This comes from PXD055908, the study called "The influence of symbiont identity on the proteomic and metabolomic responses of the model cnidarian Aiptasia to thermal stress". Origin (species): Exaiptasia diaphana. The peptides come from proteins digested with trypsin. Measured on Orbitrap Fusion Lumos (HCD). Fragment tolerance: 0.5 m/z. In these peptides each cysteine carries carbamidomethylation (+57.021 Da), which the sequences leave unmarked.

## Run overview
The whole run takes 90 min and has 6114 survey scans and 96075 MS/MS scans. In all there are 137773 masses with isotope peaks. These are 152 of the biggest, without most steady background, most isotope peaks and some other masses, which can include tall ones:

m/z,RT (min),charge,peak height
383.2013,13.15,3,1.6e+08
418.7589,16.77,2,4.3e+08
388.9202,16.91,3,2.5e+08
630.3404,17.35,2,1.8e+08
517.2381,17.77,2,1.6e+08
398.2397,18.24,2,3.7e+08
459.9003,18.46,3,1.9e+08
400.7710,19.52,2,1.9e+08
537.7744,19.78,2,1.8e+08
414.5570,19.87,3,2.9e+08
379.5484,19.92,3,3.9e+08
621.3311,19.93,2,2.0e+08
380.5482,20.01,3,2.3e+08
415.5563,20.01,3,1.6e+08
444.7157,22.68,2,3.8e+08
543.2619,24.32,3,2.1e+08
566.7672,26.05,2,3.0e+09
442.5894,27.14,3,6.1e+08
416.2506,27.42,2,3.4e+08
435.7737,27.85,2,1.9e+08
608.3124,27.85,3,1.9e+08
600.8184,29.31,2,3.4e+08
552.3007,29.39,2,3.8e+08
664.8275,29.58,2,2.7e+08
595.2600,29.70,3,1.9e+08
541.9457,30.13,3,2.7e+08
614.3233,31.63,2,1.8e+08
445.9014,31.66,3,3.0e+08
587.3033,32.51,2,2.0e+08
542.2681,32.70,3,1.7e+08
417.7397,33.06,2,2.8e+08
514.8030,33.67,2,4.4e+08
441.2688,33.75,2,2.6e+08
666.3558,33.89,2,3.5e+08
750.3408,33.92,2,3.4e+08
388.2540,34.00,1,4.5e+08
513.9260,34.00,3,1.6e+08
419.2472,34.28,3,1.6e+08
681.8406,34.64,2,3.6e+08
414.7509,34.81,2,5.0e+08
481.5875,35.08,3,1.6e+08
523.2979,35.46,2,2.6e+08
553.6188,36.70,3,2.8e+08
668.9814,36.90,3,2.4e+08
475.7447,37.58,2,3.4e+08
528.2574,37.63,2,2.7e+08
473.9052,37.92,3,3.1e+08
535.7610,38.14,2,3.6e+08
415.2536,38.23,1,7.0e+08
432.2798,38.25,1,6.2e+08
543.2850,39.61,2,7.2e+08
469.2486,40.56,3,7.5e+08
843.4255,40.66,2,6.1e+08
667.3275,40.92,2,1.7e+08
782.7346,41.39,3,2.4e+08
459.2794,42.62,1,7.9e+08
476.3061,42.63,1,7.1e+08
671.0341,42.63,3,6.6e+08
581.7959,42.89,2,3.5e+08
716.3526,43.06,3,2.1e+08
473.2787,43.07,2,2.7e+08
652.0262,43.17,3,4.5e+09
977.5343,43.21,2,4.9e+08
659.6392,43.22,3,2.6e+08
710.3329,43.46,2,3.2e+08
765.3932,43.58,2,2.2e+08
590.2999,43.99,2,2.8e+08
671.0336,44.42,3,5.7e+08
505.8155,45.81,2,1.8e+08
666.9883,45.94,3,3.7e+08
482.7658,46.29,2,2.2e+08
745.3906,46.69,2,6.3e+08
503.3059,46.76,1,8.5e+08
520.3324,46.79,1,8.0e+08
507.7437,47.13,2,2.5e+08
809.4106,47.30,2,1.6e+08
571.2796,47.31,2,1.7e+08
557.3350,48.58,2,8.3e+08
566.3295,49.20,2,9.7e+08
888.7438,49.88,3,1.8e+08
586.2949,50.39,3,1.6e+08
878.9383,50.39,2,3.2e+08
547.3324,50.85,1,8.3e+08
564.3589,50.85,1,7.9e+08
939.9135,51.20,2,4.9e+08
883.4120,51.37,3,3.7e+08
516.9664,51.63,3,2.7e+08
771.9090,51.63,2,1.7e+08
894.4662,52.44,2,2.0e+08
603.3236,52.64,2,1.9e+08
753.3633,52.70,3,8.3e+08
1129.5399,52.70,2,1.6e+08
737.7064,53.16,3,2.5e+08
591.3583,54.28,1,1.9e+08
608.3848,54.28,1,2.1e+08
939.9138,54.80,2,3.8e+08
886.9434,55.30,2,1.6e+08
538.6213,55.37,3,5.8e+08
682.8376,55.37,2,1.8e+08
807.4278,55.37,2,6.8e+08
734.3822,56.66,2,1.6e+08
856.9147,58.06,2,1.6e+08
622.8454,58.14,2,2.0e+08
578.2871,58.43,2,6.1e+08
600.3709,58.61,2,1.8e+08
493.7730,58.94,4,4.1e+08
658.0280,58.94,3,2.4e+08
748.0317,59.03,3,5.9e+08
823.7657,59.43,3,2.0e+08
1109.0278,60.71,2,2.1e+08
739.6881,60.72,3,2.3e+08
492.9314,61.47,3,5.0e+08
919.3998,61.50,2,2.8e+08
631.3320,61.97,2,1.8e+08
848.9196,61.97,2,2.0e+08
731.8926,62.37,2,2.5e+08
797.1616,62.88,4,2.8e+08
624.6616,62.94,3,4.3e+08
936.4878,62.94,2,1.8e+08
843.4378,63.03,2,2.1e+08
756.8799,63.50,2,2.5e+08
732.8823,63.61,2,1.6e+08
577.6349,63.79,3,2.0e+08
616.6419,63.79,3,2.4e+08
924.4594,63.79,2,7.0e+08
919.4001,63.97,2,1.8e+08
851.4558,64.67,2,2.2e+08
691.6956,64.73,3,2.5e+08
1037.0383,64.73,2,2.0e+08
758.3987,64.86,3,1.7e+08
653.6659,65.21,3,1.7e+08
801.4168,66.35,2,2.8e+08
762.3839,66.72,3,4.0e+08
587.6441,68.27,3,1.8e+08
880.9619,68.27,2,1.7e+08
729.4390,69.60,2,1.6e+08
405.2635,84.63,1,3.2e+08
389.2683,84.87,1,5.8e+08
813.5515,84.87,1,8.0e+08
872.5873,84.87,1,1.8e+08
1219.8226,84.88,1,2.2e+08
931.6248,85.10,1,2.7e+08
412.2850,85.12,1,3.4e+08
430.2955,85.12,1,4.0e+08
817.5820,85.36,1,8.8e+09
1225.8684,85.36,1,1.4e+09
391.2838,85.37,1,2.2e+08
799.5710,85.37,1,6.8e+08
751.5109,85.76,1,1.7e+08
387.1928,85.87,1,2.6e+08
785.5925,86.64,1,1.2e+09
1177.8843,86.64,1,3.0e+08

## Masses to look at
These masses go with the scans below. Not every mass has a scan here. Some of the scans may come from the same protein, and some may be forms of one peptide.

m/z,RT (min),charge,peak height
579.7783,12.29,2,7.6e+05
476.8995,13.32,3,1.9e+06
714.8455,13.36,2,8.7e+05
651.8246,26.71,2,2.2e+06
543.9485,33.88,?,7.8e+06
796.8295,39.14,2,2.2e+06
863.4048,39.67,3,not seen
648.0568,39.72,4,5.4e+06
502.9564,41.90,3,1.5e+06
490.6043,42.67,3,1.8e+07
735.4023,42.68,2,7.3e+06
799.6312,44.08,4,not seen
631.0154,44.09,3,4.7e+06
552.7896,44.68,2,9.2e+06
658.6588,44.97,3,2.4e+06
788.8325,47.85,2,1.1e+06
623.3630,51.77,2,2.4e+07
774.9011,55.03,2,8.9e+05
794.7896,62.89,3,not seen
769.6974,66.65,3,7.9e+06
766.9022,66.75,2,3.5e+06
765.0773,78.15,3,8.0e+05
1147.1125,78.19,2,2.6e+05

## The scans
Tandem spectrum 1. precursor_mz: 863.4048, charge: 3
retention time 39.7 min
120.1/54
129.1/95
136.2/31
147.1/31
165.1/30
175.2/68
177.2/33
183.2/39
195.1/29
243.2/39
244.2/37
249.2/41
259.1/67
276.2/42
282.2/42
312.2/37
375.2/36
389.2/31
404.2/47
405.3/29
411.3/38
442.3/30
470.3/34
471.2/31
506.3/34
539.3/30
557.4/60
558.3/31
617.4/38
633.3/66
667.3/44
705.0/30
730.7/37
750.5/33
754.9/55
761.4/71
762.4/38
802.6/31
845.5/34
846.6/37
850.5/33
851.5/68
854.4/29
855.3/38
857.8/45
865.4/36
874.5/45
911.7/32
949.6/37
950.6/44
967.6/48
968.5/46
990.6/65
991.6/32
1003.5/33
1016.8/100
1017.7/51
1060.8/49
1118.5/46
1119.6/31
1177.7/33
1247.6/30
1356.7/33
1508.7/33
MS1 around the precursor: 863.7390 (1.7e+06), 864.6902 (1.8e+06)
Labelled peaks:
| m/z | ion |
|---|---|
| 175.2 | y1 +R |
| 404.2 | y3 +ND |
| 633.3 | y5 +ND |
| 761.4 | y6 +K |
| 874.5 | y7 +L |
| 1003.5 | y8 +E |
| 1118.5 | y9 +D |
| 1247.6 | y10 +E |
| 1508.7 | y12 +TC |
| 754.9 | y12²⁺ |
| 911.7 | y15²⁺ +TVI |
| 1016.8 | y17²⁺ +PI |
| 276.2 | b2 +FQ |
| 470.3 | b4 +GH |
| 557.4 | b5 +S |
| 967.6 | b9 |
| 539.3 | b5-H2O |
| 850.5 | b8-H2O |
| 949.6 | b9-H2O |
| 120.1 | immonium F |
| 762.4 | y6 isotope |
| 1119.6 | y9 isotope |
Top candidate: FQGHSPITVITCEDELKNDNDR
Match probability: 0.99
Alternative assignments: none in contention
Protein: G domain-containing protein (A0A913XES7)

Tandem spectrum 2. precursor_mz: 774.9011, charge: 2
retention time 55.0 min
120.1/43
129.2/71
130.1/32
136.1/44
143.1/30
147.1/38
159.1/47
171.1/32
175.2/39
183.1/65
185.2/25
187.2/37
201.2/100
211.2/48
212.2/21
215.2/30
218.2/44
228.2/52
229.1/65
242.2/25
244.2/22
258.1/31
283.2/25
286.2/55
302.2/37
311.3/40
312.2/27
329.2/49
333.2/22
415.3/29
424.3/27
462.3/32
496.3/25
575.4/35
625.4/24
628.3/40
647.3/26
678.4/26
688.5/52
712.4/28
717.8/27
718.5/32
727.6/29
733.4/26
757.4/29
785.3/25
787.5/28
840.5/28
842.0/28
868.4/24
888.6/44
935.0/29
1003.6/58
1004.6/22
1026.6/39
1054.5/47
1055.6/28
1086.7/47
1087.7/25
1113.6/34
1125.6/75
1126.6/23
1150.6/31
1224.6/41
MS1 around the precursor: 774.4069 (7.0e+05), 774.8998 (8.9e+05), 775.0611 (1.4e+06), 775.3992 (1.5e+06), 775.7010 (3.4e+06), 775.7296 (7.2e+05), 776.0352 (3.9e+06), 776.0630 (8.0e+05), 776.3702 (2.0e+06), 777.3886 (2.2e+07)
Labelled peaks:
| m/z | ion |
|---|---|
| 175.2 | y1 +R |
| 462.3 | y4 +SAE |
| 575.4 | y5 +L |
| 688.5 | y6 +L |
| 787.5 | y7 +V |
| 888.6 | y8 +T |
| 1003.6 | y9 +D |
| 1150.6 | y10 +M(ox) |
| 171.1 | b2 +AV |
| 286.2 | b3 +D |
| 1087.7 | b10 |
| 143.1 | a2 |
| 258.1 | a3 |
| 1004.6 | y9 isotope |
Top candidate: AVDIM(ox)DTVLLSAER
Match probability: 0.99
Alternative assignments: none in contention
Protein: G domain-containing protein (A0A913XES7)

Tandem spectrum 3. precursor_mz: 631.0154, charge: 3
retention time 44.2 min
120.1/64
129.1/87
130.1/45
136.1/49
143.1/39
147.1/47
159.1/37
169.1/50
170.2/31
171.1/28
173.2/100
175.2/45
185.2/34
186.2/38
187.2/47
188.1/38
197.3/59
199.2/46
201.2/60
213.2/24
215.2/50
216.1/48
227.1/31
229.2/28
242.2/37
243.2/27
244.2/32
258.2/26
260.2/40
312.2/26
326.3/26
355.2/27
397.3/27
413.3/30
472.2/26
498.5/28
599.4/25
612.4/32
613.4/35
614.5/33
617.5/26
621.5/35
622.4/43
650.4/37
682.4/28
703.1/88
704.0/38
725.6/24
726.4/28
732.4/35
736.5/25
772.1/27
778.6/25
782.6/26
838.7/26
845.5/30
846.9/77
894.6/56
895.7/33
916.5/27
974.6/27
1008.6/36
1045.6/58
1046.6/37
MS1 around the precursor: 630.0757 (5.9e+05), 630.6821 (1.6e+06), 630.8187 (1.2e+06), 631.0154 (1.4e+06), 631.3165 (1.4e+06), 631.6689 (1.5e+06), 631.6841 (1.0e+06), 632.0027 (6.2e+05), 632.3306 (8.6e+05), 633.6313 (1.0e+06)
Labelled peaks:
| m/z | ion |
|---|---|
| 147.1 | y1 +K |
| 260.2 | y2 +L |
| 894.6 | y8 |
| 1008.6 | y9 +N |
| 703.1 | y13²⁺ |
| 838.7 | y16²⁺ +ASL |
| 215.2 | b2 +IT |
| 129.1 | y1-H2O |
| 242.2 | y2-H2O |
| 355.2 | b4-H2O |
| 187.2 | a2 |
| 258.2 | a3 |
| 682.4 | y6 or b7 |
| 895.7 | y8 isotope |
Top candidate: ITASLPVEANPDSHVVLK at M+1
Match probability: 0.90
Alternative assignments: none in contention
Protein: Hemicentin-1-like (A0A913XQK7)

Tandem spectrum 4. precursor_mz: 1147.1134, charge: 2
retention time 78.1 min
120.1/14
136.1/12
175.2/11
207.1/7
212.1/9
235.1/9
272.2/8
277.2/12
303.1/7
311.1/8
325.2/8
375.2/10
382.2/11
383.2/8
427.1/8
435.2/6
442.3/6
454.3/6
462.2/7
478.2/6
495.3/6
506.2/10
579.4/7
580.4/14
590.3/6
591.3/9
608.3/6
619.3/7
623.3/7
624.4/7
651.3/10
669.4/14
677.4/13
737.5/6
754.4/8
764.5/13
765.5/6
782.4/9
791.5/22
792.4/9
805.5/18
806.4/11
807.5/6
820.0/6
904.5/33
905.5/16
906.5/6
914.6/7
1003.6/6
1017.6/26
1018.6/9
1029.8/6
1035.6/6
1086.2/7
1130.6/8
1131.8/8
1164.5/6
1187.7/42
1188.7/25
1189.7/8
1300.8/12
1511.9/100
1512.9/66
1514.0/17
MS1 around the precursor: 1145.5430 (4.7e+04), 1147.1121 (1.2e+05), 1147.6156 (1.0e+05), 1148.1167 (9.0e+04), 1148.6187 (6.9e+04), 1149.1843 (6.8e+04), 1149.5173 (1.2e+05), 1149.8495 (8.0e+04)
Labelled peaks:
| m/z | ion |
|---|---|
| 175.2 | y1 +R |
| 375.2 | y3 +SL |
| 462.2 | y4 +S |
| 590.3 | y5 +Q |
| 677.4 | y6 +S |
| 791.5 | y7 +N |
| 904.5 | y8 +L |
| 1017.6 | y9 +L |
| 1130.6 | y10 +L |
| 1187.7 | y11 +G |
| 1300.8 | y12 +L |
| 1511.9 | y14 +PN |
| 235.1 | b2 +AY |
| 382.2 | b3 +F |
| 669.4 | b6 +ETG |
| 782.4 | b7 +L |
| 651.3 | b6-H2O |
| 764.5 | b7-H2O |
| 207.1 | a2 |
| 754.4 | a7 |
| 120.1 | immonium F |
| 136.1 | immonium Y |
| 765.5 | b7-H2O isotope |
| 792.4 | y7 isotope |
| 905.5 | y8 isotope |
| 1018.6 | y9 isotope |
| 1188.7 | y11 isotope |
| 1512.9 | y14 isotope |
Top candidate: AYFETGLPNLGLLLNSQSSLR
Match probability: 0.99
Alternative assignments: none in contention
Protein: Hemicentin-1-like (A0A913XQK7)

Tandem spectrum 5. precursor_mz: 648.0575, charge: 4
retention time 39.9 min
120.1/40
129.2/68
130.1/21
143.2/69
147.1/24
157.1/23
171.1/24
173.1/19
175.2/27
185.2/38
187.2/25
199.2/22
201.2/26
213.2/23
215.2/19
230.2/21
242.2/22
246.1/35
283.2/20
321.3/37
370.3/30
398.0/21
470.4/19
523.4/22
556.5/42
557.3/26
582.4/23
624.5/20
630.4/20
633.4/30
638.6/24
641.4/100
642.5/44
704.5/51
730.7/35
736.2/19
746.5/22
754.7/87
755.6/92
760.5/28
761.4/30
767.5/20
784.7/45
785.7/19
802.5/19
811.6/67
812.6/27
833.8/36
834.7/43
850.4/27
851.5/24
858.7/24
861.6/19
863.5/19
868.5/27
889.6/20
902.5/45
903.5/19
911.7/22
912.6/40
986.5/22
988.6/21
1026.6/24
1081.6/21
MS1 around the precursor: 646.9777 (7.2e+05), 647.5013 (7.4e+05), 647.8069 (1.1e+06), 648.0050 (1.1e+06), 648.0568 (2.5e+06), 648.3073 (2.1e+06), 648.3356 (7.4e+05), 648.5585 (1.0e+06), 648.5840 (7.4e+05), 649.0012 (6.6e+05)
Labelled peaks:
| m/z | ion |
|---|---|
| 175.2 | y1 +R |
| 633.4 | y5 |
| 761.4 | y6 +K |
| 624.5 | y10²⁺ |
| 704.5 | y11²⁺ +C |
| 754.7 | y12²⁺ +T |
| 811.6 | y13²⁺ +I |
| 911.7 | y15²⁺ +TV |
| 470.4 | b4 |
| 767.5 | b7 +SPI |
| 868.5 | b8 +T |
| 736.2 | b13²⁺ |
| 157.1 | y1-H2O |
| 986.5 | y8-NH3 |
| 850.4 | b8-H2O |
| 582.4 | b11-H2O²⁺ |
| 1026.6 | b18-H2O²⁺ |
| 120.1 | immonium F |
Top candidate: FQGHSPITVITCEDELKNDNDR at M+1
Match probability: 0.99
Alternative assignments: none in contention
Protein: G domain-containing protein (A0A913XES7)

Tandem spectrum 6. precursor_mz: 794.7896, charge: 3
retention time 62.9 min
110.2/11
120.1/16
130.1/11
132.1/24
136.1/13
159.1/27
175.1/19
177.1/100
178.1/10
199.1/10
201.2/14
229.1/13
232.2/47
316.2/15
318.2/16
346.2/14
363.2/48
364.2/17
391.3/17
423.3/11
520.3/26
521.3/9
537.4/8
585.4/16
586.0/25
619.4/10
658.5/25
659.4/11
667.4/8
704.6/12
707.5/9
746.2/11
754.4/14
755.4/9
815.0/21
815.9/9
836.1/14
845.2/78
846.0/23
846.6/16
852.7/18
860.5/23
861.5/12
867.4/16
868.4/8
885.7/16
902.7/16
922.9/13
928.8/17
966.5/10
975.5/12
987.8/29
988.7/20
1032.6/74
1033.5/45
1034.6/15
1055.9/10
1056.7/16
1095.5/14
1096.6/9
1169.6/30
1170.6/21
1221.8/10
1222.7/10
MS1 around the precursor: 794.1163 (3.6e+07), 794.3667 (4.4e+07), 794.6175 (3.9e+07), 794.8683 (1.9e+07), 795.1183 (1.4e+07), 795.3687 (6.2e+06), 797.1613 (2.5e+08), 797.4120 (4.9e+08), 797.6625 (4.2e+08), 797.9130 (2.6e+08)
Labelled peaks:
| m/z | ion |
|---|---|
| 928.8 | y8 |
| 1056.7 | y9 +K |
| 585.4 | y10²⁺ +I |
| 318.2 | b3 +M(ox)AV |
| 201.2 | b2-H2O |
| 120.1 | a1 |
| 1032.6 | y18²⁺ or b18²⁺ |
Top candidate: M(ox)AVLSEIIQPLIKPQERTGLK at M+2
Match probability: 0.25
Alternative assignments: none in contention
Protein: Hemicentin-1-like (A0A913XQK7), if the peptide is right

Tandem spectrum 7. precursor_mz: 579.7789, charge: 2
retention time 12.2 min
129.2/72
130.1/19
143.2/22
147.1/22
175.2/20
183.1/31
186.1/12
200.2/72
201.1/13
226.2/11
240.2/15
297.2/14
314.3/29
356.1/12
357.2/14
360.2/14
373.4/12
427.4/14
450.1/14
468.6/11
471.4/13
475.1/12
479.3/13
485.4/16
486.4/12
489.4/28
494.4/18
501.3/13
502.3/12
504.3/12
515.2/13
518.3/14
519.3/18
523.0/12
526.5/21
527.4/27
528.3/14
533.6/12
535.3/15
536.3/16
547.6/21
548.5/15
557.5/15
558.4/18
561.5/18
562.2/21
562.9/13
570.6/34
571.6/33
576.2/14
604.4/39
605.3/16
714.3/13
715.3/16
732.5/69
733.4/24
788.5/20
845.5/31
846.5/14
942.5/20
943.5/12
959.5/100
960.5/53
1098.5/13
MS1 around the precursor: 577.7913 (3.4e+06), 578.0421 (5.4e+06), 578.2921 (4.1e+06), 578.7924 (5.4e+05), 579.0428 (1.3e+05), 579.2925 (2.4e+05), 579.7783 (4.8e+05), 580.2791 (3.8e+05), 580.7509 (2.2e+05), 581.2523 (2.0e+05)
Labelled peaks:
| m/z | ion |
|---|---|
| 175.2 | y1 +R |
| 360.2 | y3 +NA |
| 489.4 | y4 +E |
| 604.4 | y5 +D |
| 732.5 | y6 +Q |
| 845.5 | y7 +L |
| 959.5 | y8 +N |
| 200.2 | b2 +AQ |
| 314.3 | b3 +N |
| 427.4 | b4 +L |
| 942.5 | y8-NH3 |
| 183.1 | b2-NH3 |
| 297.2 | b3-NH3 |
| 570.6 | precursor-H2O²⁺ |
| 605.3 | y5 isotope |
| 733.4 | y6 isotope |
| 846.5 | y7 isotope |
| 943.5 | y8-NH3 isotope |
| 960.5 | y8 isotope |
Top candidate: AQNLQDENAR
Match probability: 0.99
Alternative assignments: none in contention
Protein: G domain-containing protein (A0A913XES7)

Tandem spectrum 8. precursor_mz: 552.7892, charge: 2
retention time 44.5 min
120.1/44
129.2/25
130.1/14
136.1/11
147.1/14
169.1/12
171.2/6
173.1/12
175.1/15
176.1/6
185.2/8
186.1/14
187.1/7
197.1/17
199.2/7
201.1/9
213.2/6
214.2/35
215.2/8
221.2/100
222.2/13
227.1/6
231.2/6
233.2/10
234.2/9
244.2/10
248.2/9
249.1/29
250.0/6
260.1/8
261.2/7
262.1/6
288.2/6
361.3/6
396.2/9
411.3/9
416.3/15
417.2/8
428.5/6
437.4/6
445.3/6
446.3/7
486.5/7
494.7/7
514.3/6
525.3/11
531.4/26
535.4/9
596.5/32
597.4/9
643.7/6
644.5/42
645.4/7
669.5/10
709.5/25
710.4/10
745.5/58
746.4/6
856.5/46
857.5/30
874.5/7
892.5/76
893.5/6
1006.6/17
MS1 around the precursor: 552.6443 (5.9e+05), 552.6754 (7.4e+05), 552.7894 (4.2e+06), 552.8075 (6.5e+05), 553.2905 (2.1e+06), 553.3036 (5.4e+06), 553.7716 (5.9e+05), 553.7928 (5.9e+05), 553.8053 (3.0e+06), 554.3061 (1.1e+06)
Labelled peaks:
| m/z | ion |
|---|---|
| 147.1 | y1 +K |
| 248.2 | y2 +T |
| 411.3 | y3 +Y |
| 525.3 | y4 +N |
| 596.5 | y5 +A |
| 709.5 | y6 +I |
| 856.5 | y7 +F |
| 249.1 | b2 +TF |
| 396.2 | b3 +F |
| 129.2 | y1-H2O |
| 221.2 | a2 |
| 120.1 | immonium F |
| 136.1 | immonium Y |
| 597.4 | y5 isotope |
| 710.4 | y6 isotope |
Top candidate: TFFIANYTK
Match probability: 0.99
Alternative assignments: none in contention
Protein: G domain-containing protein (A0A913XES7)

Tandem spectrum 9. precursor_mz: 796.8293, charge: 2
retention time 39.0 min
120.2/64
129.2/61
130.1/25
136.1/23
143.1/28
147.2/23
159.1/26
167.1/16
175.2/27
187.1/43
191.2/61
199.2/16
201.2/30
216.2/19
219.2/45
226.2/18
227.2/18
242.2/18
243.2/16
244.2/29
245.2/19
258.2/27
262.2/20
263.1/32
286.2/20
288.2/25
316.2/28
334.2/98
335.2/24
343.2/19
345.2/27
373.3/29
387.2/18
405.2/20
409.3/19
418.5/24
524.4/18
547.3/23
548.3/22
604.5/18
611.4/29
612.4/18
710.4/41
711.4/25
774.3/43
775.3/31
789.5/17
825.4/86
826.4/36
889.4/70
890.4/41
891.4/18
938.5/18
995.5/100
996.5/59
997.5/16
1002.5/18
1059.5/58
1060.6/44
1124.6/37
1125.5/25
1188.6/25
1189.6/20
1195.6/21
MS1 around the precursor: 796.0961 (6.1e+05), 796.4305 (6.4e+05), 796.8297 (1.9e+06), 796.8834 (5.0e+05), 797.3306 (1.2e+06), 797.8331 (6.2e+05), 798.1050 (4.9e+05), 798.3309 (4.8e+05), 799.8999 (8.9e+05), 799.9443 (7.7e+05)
Labelled peaks:
| m/z | ion |
|---|---|
| 175.2 | y1 +R |
| 262.2 | y2 +S |
| 409.3 | y3 +M(ox) |
| 524.4 | y4 +D |
| 611.4 | y5 +S |
| 774.3 | y6 +Y |
| 889.4 | y7 +D |
| 1002.5 | y8 +I |
| 1059.5 | y9 +G |
| 1188.6 | y10 +E |
| 219.2 | b2 +AF |
| 334.2 | b3 +D |
| 405.2 | b4 +A |
| 244.2 | y2-H2O |
| 201.2 | b2-H2O |
| 316.2 | b3-H2O |
| 387.2 | b4-H2O |
| 191.2 | a2 |
| 120.2 | immonium F |
| 136.1 | immonium Y |
| 890.4 | y7 isotope |
| 1060.6 | y9 isotope |
| 1189.6 | y10 isotope |
Top candidate: AFDAEGIDYSDM(ox)SR
Match probability: 0.99
Alternative assignments: none in contention
Protein: G domain-containing protein (A0A913XES7)

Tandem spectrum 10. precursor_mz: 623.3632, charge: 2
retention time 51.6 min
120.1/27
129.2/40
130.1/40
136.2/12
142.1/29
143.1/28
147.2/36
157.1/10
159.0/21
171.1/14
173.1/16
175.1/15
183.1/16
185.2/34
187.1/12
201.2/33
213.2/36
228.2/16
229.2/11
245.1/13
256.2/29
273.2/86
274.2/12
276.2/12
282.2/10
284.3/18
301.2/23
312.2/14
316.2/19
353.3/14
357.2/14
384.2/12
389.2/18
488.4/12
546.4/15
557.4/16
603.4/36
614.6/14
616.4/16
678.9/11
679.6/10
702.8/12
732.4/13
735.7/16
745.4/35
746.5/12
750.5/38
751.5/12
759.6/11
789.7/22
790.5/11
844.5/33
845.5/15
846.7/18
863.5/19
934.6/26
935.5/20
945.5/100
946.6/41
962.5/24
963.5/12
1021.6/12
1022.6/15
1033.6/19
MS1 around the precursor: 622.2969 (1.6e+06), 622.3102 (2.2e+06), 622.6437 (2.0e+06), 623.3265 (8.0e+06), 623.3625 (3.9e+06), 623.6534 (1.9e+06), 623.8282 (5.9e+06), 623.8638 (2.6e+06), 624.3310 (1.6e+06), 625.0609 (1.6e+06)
Labelled peaks:
| m/z | ion |
|---|---|
| 147.2 | y1 +K |
| 546.4 | y6 |
| 603.4 | y7 +G |
| 750.5 | y8 +F |
| 863.5 | y9 +L |
| 934.6 | y10 +A |
| 1033.6 | y11 +V |
| 213.2 | b2 +VL |
| 312.2 | b3 +V |
| 129.2 | y1-H2O |
| 187.1 | y2-NH3 |
| 732.4 | y8-H2O |
| 185.2 | a2 |
| 284.3 | a3 |
| 614.6 | precursor-H2O²⁺ |
| 120.1 | immonium F |
| 751.5 | y8 isotope |
| 935.5 | y10 isotope |
Top candidate: VLVALFGPTGSGK
Match probability: 0.98
Alternative assignments: none in contention
Protein: G domain-containing protein (A0A913XES7)

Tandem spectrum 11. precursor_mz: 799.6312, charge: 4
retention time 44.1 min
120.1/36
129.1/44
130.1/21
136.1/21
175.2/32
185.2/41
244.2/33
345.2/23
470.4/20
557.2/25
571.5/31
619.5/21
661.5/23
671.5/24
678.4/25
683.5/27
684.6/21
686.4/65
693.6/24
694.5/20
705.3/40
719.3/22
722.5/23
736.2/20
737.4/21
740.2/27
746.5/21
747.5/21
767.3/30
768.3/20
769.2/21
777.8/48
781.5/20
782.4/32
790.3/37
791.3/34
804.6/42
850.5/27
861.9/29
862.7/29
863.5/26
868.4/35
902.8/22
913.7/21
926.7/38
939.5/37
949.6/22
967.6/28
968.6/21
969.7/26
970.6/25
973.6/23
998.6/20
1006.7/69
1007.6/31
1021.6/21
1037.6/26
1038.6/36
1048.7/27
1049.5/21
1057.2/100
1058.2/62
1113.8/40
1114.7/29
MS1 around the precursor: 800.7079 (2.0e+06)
Labelled peaks:
| m/z | ion |
|---|---|
| 175.2 | y1 +R |
| 619.5 | y10²⁺ |
| 683.5 | y11²⁺ +K |
| 804.6 | y13²⁺ +EL |
| 861.9 | y14²⁺ +D |
| 926.7 | y15²⁺ +E |
| 1006.7 | y16²⁺ +C |
| 1057.2 | y17²⁺ +T |
| 705.3 | y17³⁺ |
| 1113.8 | y18²⁺ +I |
| 470.4 | b4 |
| 557.2 | b5 +S |
| 868.4 | b8 +PIT |
| 967.6 | b9 +V |
| 736.2 | b13²⁺ |
| 850.5 | b8-H2O |
| 949.6 | b9-H2O |
| 969.7 | b17-H2O²⁺ |
| 671.5 | b12²⁺ or y16³⁺ |
| 767.3 | b7 or b20³⁺ |
| 120.1 | immonium F |
| 968.6 | b9 isotope |
Top candidate: FQGHSPITVITCEDELKNDNDRETAFR at M+3
Match probability: 0.95
Alternative assignments: none in contention
Protein: G domain-containing protein (A0A913XES7)

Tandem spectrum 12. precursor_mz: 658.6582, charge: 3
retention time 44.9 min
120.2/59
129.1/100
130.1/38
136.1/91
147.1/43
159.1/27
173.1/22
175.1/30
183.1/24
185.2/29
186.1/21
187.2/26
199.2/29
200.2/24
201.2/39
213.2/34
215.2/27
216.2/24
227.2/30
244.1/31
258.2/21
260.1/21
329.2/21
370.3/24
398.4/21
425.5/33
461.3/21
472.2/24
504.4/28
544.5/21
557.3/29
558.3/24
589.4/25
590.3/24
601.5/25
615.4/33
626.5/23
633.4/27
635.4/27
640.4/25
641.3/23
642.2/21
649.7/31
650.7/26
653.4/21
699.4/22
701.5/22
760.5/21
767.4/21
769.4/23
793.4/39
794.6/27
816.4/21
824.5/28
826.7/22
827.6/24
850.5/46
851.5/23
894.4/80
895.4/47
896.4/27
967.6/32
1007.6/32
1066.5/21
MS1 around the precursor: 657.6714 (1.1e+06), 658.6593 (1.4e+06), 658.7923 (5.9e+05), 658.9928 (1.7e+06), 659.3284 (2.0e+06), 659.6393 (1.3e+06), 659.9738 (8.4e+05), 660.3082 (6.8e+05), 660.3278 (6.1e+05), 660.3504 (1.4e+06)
Compared with scan 1, the neutral mass is about 614.24 Da lighter. Recurring here: that scan's b5 and b9. Moved by the same mass: scan 1's y6 to 147.1 (y1 here), y7 to 260.1 (y2 here), y10 to 633.4 (y5 here), y12 to 894.4 (y7 here).
Labelled peaks:
| m/z | ion |
|---|---|
| 147.1 | y1 +K |
| 260.1 | y2 +L |
| 633.4 | y5 +EDE |
| 793.4 | y6 +C |
| 894.4 | y7 +T |
| 1007.6 | y8 +I |
| 557.3 | b5 |
| 767.4 | b7 +PI |
| 967.6 | b9 +TV |
| 129.1 | y1-H2O |
| 258.2 | b2-H2O |
| 504.4 | y8²⁺ or y4 |
| 120.2 | immonium F |
| 895.4 | y7 isotope |
Top candidate: FQGHSPITVITCEDELK
Match probability: 0.99
Alternative assignments: none in contention
Protein: G domain-containing protein (A0A913XES7)

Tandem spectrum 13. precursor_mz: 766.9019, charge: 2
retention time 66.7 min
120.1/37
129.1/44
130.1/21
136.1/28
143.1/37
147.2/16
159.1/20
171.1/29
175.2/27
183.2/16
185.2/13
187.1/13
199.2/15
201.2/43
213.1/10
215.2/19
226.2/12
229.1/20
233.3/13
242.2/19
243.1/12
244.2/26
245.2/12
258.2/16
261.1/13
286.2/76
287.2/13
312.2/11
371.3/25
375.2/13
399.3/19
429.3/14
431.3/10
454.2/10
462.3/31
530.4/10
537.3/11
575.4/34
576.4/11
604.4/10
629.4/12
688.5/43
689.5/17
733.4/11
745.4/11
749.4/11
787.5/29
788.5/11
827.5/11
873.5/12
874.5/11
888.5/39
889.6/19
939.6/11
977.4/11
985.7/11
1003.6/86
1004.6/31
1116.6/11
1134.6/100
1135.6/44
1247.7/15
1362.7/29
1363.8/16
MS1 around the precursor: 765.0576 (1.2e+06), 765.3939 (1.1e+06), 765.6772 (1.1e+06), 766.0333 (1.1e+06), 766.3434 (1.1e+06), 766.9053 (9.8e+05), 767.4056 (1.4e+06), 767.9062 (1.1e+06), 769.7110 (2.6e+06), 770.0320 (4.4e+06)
Against scan 2, this peptide measures about 16.00 Da lighter. Recurring here: that scan's b3, y1, y4, y5, y6, y7, y8 and y9. Moved by the same mass: scan 2's y10 to 1134.6.
Labelled peaks:
| m/z | ion |
|---|---|
| 175.2 | y1 +R |
| 375.2 | y3 +AE |
| 462.3 | y4 +S |
| 575.4 | y5 +L |
| 688.5 | y6 +L |
| 787.5 | y7 +V |
| 888.5 | y8 +T |
| 1003.6 | y9 +D |
| 1134.6 | y10 +M |
| 1247.7 | y11 +I |
| 1362.7 | y12 +D |
| 171.1 | b2 +AV |
| 286.2 | b3 +D |
| 399.3 | b4 +I |
| 530.4 | b5 +M |
| 1116.6 | y10-H2O |
| 827.5 | b8-H2O |
| 143.1 | a2 |
| 258.2 | a3 |
| 371.3 | a4 |
| 576.4 | y5 isotope |
| 689.5 | y6 isotope |
| 788.5 | y7 isotope |
| 889.6 | y8 isotope |
| 1004.6 | y9 isotope |
| 1135.6 | y10 isotope |
| 1363.8 | y12 isotope |
Top candidate: AVDIMDTVLLSAER
Match probability: 0.99
Alternative assignments: none in contention
Protein: G domain-containing protein (A0A913XES7)

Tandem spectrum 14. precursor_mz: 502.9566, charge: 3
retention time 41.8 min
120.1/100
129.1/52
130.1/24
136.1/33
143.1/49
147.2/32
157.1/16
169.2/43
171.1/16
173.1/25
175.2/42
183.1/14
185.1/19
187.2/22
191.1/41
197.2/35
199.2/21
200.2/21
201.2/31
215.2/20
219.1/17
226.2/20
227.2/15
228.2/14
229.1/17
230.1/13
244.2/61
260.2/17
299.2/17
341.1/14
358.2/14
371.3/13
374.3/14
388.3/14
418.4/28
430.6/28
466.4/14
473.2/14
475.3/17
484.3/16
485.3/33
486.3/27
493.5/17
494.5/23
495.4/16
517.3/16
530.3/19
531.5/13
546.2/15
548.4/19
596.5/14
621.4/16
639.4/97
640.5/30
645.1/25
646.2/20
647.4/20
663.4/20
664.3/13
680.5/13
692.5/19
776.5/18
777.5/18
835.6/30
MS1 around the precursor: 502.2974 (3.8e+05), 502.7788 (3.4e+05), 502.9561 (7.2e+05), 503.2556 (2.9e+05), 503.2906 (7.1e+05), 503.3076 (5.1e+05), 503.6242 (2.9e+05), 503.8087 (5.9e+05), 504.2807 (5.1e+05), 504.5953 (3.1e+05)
Labelled peaks:
| m/z | ion |
|---|---|
| 147.2 | y1 +K |
| 244.2 | y2 +P |
| 621.4 | y5 +TYI |
| 546.2 | y9²⁺ |
| 596.5 | y10²⁺ +T |
| 645.1 | y11²⁺ +P |
| 680.5 | y12²⁺ +A |
| 219.1 | b2 +FA |
| 494.5 | b9²⁺ |
| 129.1 | y1-H2O |
| 201.2 | b2-H2O |
| 485.3 | b9-H2O²⁺ |
| 191.1 | a2 |
| 120.1 | immonium F |
| 136.1 | immonium Y |
Top candidate: FAPTKVEITYIPK
Match probability: 0.85
Alternative assignments: none in contention
Protein: Hemicentin-1-like (A0A913XQK7)

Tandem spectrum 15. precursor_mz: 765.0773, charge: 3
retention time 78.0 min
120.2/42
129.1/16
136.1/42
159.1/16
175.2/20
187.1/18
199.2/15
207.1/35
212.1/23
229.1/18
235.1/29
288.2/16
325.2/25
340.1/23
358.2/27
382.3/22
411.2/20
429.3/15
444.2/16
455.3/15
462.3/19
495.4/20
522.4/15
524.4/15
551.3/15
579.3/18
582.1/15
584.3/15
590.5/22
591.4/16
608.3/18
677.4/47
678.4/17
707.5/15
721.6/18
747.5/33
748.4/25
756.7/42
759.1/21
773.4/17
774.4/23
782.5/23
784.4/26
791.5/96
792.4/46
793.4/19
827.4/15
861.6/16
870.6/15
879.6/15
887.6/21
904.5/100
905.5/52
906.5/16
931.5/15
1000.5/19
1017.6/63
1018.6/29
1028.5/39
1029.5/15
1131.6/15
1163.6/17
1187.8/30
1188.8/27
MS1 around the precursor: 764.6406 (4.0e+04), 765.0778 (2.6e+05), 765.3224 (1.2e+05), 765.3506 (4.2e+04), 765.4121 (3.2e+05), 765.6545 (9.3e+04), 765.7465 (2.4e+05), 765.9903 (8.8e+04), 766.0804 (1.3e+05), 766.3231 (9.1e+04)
Same neutral mass as scan 4, in a different charge state and at about the same time. The peaks in common include scan 4's y1, y4, y5, y6, y7, y8, y9 and y11.
Labelled peaks:
| m/z | ion |
|---|---|
| 175.2 | y1 +R |
| 288.2 | y2 +L |
| 462.3 | y4 +SS |
| 590.5 | y5 +Q |
| 677.4 | y6 +S |
| 791.5 | y7 +N |
| 904.5 | y8 +L |
| 1017.6 | y9 +L |
| 1187.8 | y11 +GL |
| 756.7 | y14²⁺ +PNL |
| 235.1 | b2 +AY |
| 382.3 | b3 +F |
| 782.5 | b7 |
| 1163.6 | b11 |
| 358.2 | y3-NH3 |
| 887.6 | y8-NH3 |
| 747.5 | y14-H2O²⁺ |
| 207.1 | a2 |
| 584.3 | a5 |
| 759.1 | precursor-H2O³⁺ |
| 120.2 | immonium F |
| 136.1 | immonium Y |
| 678.4 | y6 isotope |
| 792.4 | y7 isotope |
| 905.5 | y8 isotope |
| 1018.6 | y9 isotope |
| 1188.8 | y11 isotope |
Top candidate: AYFETGLPNLGLLLNSQSSLR
Match probability: 0.99
Alternative assignments: none in contention
Protein: Hemicentin-1-like (A0A913XQK7)

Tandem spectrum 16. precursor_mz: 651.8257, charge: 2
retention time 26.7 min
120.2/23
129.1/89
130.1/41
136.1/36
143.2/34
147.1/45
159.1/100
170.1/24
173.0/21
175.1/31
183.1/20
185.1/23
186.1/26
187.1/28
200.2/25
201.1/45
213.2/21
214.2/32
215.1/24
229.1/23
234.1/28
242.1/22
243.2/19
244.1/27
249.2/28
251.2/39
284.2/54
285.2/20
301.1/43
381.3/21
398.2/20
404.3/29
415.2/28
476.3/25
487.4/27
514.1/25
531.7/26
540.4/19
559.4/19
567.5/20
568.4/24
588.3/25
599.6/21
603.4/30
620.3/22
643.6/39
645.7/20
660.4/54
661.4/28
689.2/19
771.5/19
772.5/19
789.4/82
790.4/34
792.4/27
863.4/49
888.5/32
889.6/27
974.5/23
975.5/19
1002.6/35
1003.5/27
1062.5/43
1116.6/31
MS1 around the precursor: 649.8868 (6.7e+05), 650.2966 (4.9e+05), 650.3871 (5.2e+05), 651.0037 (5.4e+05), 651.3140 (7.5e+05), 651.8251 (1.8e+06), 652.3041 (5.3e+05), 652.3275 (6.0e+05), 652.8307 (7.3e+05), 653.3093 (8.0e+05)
Labelled peaks:
| m/z | ion |
|---|---|
| 147.1 | y1 +K |
| 234.1 | y2 +S |
| 404.3 | y4 +GL |
| 603.4 | y6 +AQ |
| 660.4 | y7 +G |
| 789.4 | y8 +E |
| 888.5 | y9 +V |
| 1002.6 | y10 +N |
| 1116.6 | y11 +N |
| 301.1 | b2 +WN |
| 415.2 | b3 +N |
| 514.1 | b4 +V |
| 129.1 | y1-H2O |
| 284.2 | b2-NH3 |
| 398.2 | b3-NH3 |
| 661.4 | y7 isotope |
| 790.4 | y8 isotope |
| 1003.5 | y10 isotope |
Top candidate: WNNVEGAQGLSK
Match probability: 0.99
Alternative assignments: none in contention
Protein: Hemicentin-1-like (A0A913XQK7)

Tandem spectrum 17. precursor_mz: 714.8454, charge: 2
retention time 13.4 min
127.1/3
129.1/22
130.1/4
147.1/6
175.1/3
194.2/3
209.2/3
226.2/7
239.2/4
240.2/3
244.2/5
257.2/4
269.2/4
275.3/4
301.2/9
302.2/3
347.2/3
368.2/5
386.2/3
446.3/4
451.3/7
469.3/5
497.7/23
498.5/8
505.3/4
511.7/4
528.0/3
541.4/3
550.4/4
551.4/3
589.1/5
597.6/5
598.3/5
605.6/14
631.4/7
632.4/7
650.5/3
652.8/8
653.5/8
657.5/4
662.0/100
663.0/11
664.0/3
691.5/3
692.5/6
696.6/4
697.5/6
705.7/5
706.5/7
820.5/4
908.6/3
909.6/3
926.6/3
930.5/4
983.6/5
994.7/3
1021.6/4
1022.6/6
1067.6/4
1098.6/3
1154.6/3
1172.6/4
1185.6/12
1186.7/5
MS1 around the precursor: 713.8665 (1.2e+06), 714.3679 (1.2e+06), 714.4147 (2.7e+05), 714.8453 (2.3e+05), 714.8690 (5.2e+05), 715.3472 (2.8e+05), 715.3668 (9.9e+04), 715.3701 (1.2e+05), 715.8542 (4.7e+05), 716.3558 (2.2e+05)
Labelled peaks:
| m/z | ion |
|---|---|
| 147.1 | y1 +K |
| 275.3 | y2 +K |
| 505.3 | y4 +TE |
| 820.5 | y7 +SLD |
| 983.6 | y8 +Y |
| 1098.6 | y9 +D |
| 1185.6 | y10 +S |
| 244.2 | b2 +DK |
| 446.3 | b4 +SD |
| 1154.6 | b10 |
| 129.1 | y1-H2O |
| 257.2 | y2-H2O |
| 226.2 | b2-H2O |
| 1186.7 | y10 isotope |
Top candidate: DKSDYSLDTEKK
Match probability: 0.99
Alternative assignments: none in contention
Protein: G domain-containing protein (A0A913XES7)

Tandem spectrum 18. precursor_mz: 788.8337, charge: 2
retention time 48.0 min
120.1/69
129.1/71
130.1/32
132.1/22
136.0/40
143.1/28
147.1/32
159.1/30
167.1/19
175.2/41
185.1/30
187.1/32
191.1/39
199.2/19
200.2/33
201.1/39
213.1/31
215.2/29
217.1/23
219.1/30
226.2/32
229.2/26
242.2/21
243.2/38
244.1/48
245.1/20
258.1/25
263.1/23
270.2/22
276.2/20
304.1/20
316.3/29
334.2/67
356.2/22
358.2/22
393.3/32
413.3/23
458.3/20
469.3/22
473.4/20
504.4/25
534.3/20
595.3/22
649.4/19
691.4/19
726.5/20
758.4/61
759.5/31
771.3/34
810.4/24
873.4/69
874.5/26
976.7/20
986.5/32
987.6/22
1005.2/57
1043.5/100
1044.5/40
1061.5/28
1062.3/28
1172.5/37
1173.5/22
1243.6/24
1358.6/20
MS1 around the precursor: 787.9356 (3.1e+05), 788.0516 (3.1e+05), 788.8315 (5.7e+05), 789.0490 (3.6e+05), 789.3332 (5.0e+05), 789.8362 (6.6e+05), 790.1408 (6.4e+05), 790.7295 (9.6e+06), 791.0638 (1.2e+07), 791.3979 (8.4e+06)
Compared with scan 9, this peptide measures about 15.99 Da lighter. Shared peaks include that scan's b2, b3 and y1. Moved by the same mass: scan 9's y3 to 393.3, y5 to 595.3, y6 to 758.4, y7 to 873.4, y8 to 986.5.
Labelled peaks:
| m/z | ion |
|---|---|
| 175.2 | y1 +R |
| 393.3 | y3 +MS |
| 595.3 | y5 +SD |
| 758.4 | y6 +Y |
| 873.4 | y7 +D |
| 986.5 | y8 +I |
| 1043.5 | y9 +G |
| 1172.5 | y10 +E |
| 1243.6 | y11 +A |
| 1358.6 | y12 +D |
| 219.1 | b2 +AF |
| 334.2 | b3 +D |
| 534.3 | b5 +AE |
| 201.1 | b2-H2O |
| 316.3 | b3-H2O |
| 191.1 | a2 |
| 120.1 | immonium F |
| 136.0 | immonium Y |
| 759.5 | y6 isotope |
| 874.5 | y7 isotope |
| 987.6 | y8 isotope |
| 1044.5 | y9 isotope |
| 1173.5 | y10 isotope |
Top candidate: AFDAEGIDYSDMSR
Match probability: 0.99
Alternative assignments: none in contention
Protein: G domain-containing protein (A0A913XES7)

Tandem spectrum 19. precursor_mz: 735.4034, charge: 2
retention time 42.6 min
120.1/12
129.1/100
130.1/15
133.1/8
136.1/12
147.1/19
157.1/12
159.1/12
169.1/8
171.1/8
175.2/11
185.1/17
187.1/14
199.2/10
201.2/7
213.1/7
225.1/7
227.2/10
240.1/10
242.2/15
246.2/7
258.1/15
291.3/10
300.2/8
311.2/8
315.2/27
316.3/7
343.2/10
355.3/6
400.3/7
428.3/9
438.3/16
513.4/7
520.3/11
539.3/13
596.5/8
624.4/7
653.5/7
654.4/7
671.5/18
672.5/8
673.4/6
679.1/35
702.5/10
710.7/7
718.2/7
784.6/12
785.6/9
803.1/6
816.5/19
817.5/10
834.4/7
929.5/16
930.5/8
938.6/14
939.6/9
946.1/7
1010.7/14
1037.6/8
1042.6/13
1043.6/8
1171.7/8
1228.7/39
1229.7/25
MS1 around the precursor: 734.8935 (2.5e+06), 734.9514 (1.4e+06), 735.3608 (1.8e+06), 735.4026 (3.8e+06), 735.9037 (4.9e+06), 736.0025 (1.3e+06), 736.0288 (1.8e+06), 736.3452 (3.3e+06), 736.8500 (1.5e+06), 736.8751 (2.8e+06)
Labelled peaks:
| m/z | ion |
|---|---|
| 147.1 | y1 +K |
| 291.3 | y3 +GS |
| 438.3 | y4 +F |
| 539.3 | y5 +T |
| 702.5 | y6 +Y |
| 816.5 | y7 +N |
| 929.5 | y8 +L |
| 1042.6 | y9 +L |
| 1171.7 | y10 +E |
| 1228.7 | y11 +G |
| 679.1 | y12²⁺ +K |
| 242.2 | b2 +LK |
| 428.3 | b4 +GE |
| 654.4 | b6 +LL |
| 129.1 | y1-H2O |
| 225.1 | b2-NH3 |
| 400.3 | a4 |
| 513.4 | a5 |
| 120.1 | immonium F |
| 136.1 | immonium Y |
| 817.5 | y7 isotope |
| 930.5 | y8 isotope |
| 1043.6 | y9 isotope |
| 1229.7 | y11 isotope |
Top candidate: LKGELLNYTFGSK
Match probability: 0.99
Alternative assignments: none in contention
Protein: G domain-containing protein (A0A913XES7)

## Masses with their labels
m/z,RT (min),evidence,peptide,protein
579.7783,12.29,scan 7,AQNLQDENAR,G domain-containing protein (A0A913XES7)
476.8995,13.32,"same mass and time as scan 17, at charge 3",DKSDYSLDTEKK,G domain-containing protein (A0A913XES7)
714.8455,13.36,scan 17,DKSDYSLDTEKK,G domain-containing protein (A0A913XES7)
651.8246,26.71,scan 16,WNNVEGAQGLSK,Hemicentin-1-like (A0A913XQK7)
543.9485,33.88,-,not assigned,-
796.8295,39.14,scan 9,AFDAEGIDYSDM(ox)SR,G domain-containing protein (A0A913XES7)
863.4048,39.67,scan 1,FQGHSPITVITCEDELKNDNDR,G domain-containing protein (A0A913XES7)
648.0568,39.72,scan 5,FQGHSPITVITCEDELKNDNDR at M+1,G domain-containing protein (A0A913XES7)
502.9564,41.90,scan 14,FAPTKVEITYIPK,Hemicentin-1-like (A0A913XQK7)
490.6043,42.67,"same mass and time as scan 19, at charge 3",LKGELLNYTFGSK,G domain-containing protein (A0A913XES7)
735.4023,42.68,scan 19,LKGELLNYTFGSK,G domain-containing protein (A0A913XES7)
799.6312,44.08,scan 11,FQGHSPITVITCEDELKNDNDRETAFR at M+3,G domain-containing protein (A0A913XES7)
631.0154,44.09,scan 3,ITASLPVEANPDSHVVLK at M+1,Hemicentin-1-like (A0A913XQK7)
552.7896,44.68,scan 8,TFFIANYTK,G domain-containing protein (A0A913XES7)
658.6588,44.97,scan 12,FQGHSPITVITCEDELK,G domain-containing protein (A0A913XES7)
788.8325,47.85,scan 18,AFDAEGIDYSDMSR,G domain-containing protein (A0A913XES7)
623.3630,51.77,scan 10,VLVALFGPTGSGK,G domain-containing protein (A0A913XES7)
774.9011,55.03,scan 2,AVDIM(ox)DTVLLSAER,G domain-containing protein (A0A913XES7)
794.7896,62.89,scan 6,M(ox)AVLSEIIQPLIKPQERTGLK at M+2 (only a guess),"Hemicentin-1-like (A0A913XQK7), if the peptide is right"
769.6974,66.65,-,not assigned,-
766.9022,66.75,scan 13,AVDIMDTVLLSAER,G domain-containing protein (A0A913XES7)
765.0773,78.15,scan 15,AYFETGLPNLGLLLNSQSSLR,Hemicentin-1-like (A0A913XQK7)
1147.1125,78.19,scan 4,AYFETGLPNLGLLLNSQSSLR,Hemicentin-1-like (A0A913XQK7)

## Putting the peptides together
- Scans 1, 2, 5, 7, 8, 9, 10, 11, 12, 13, 17, 18 and 19: 10 peptides of G domain-containing protein (A0A913XES7). These scans cover residues 62-71, 101-113, 118-144, 278-304 and 317-351 of its 435 residues.
- Scans 3, 4, 14, 15 and 16: 4 peptides of Hemicentin-1-like (A0A913XQK7). These scans cover residues 347-359, 445-465, 735-752 and 1069-1080 of its 1603 residues. Scan 6 may belong here too.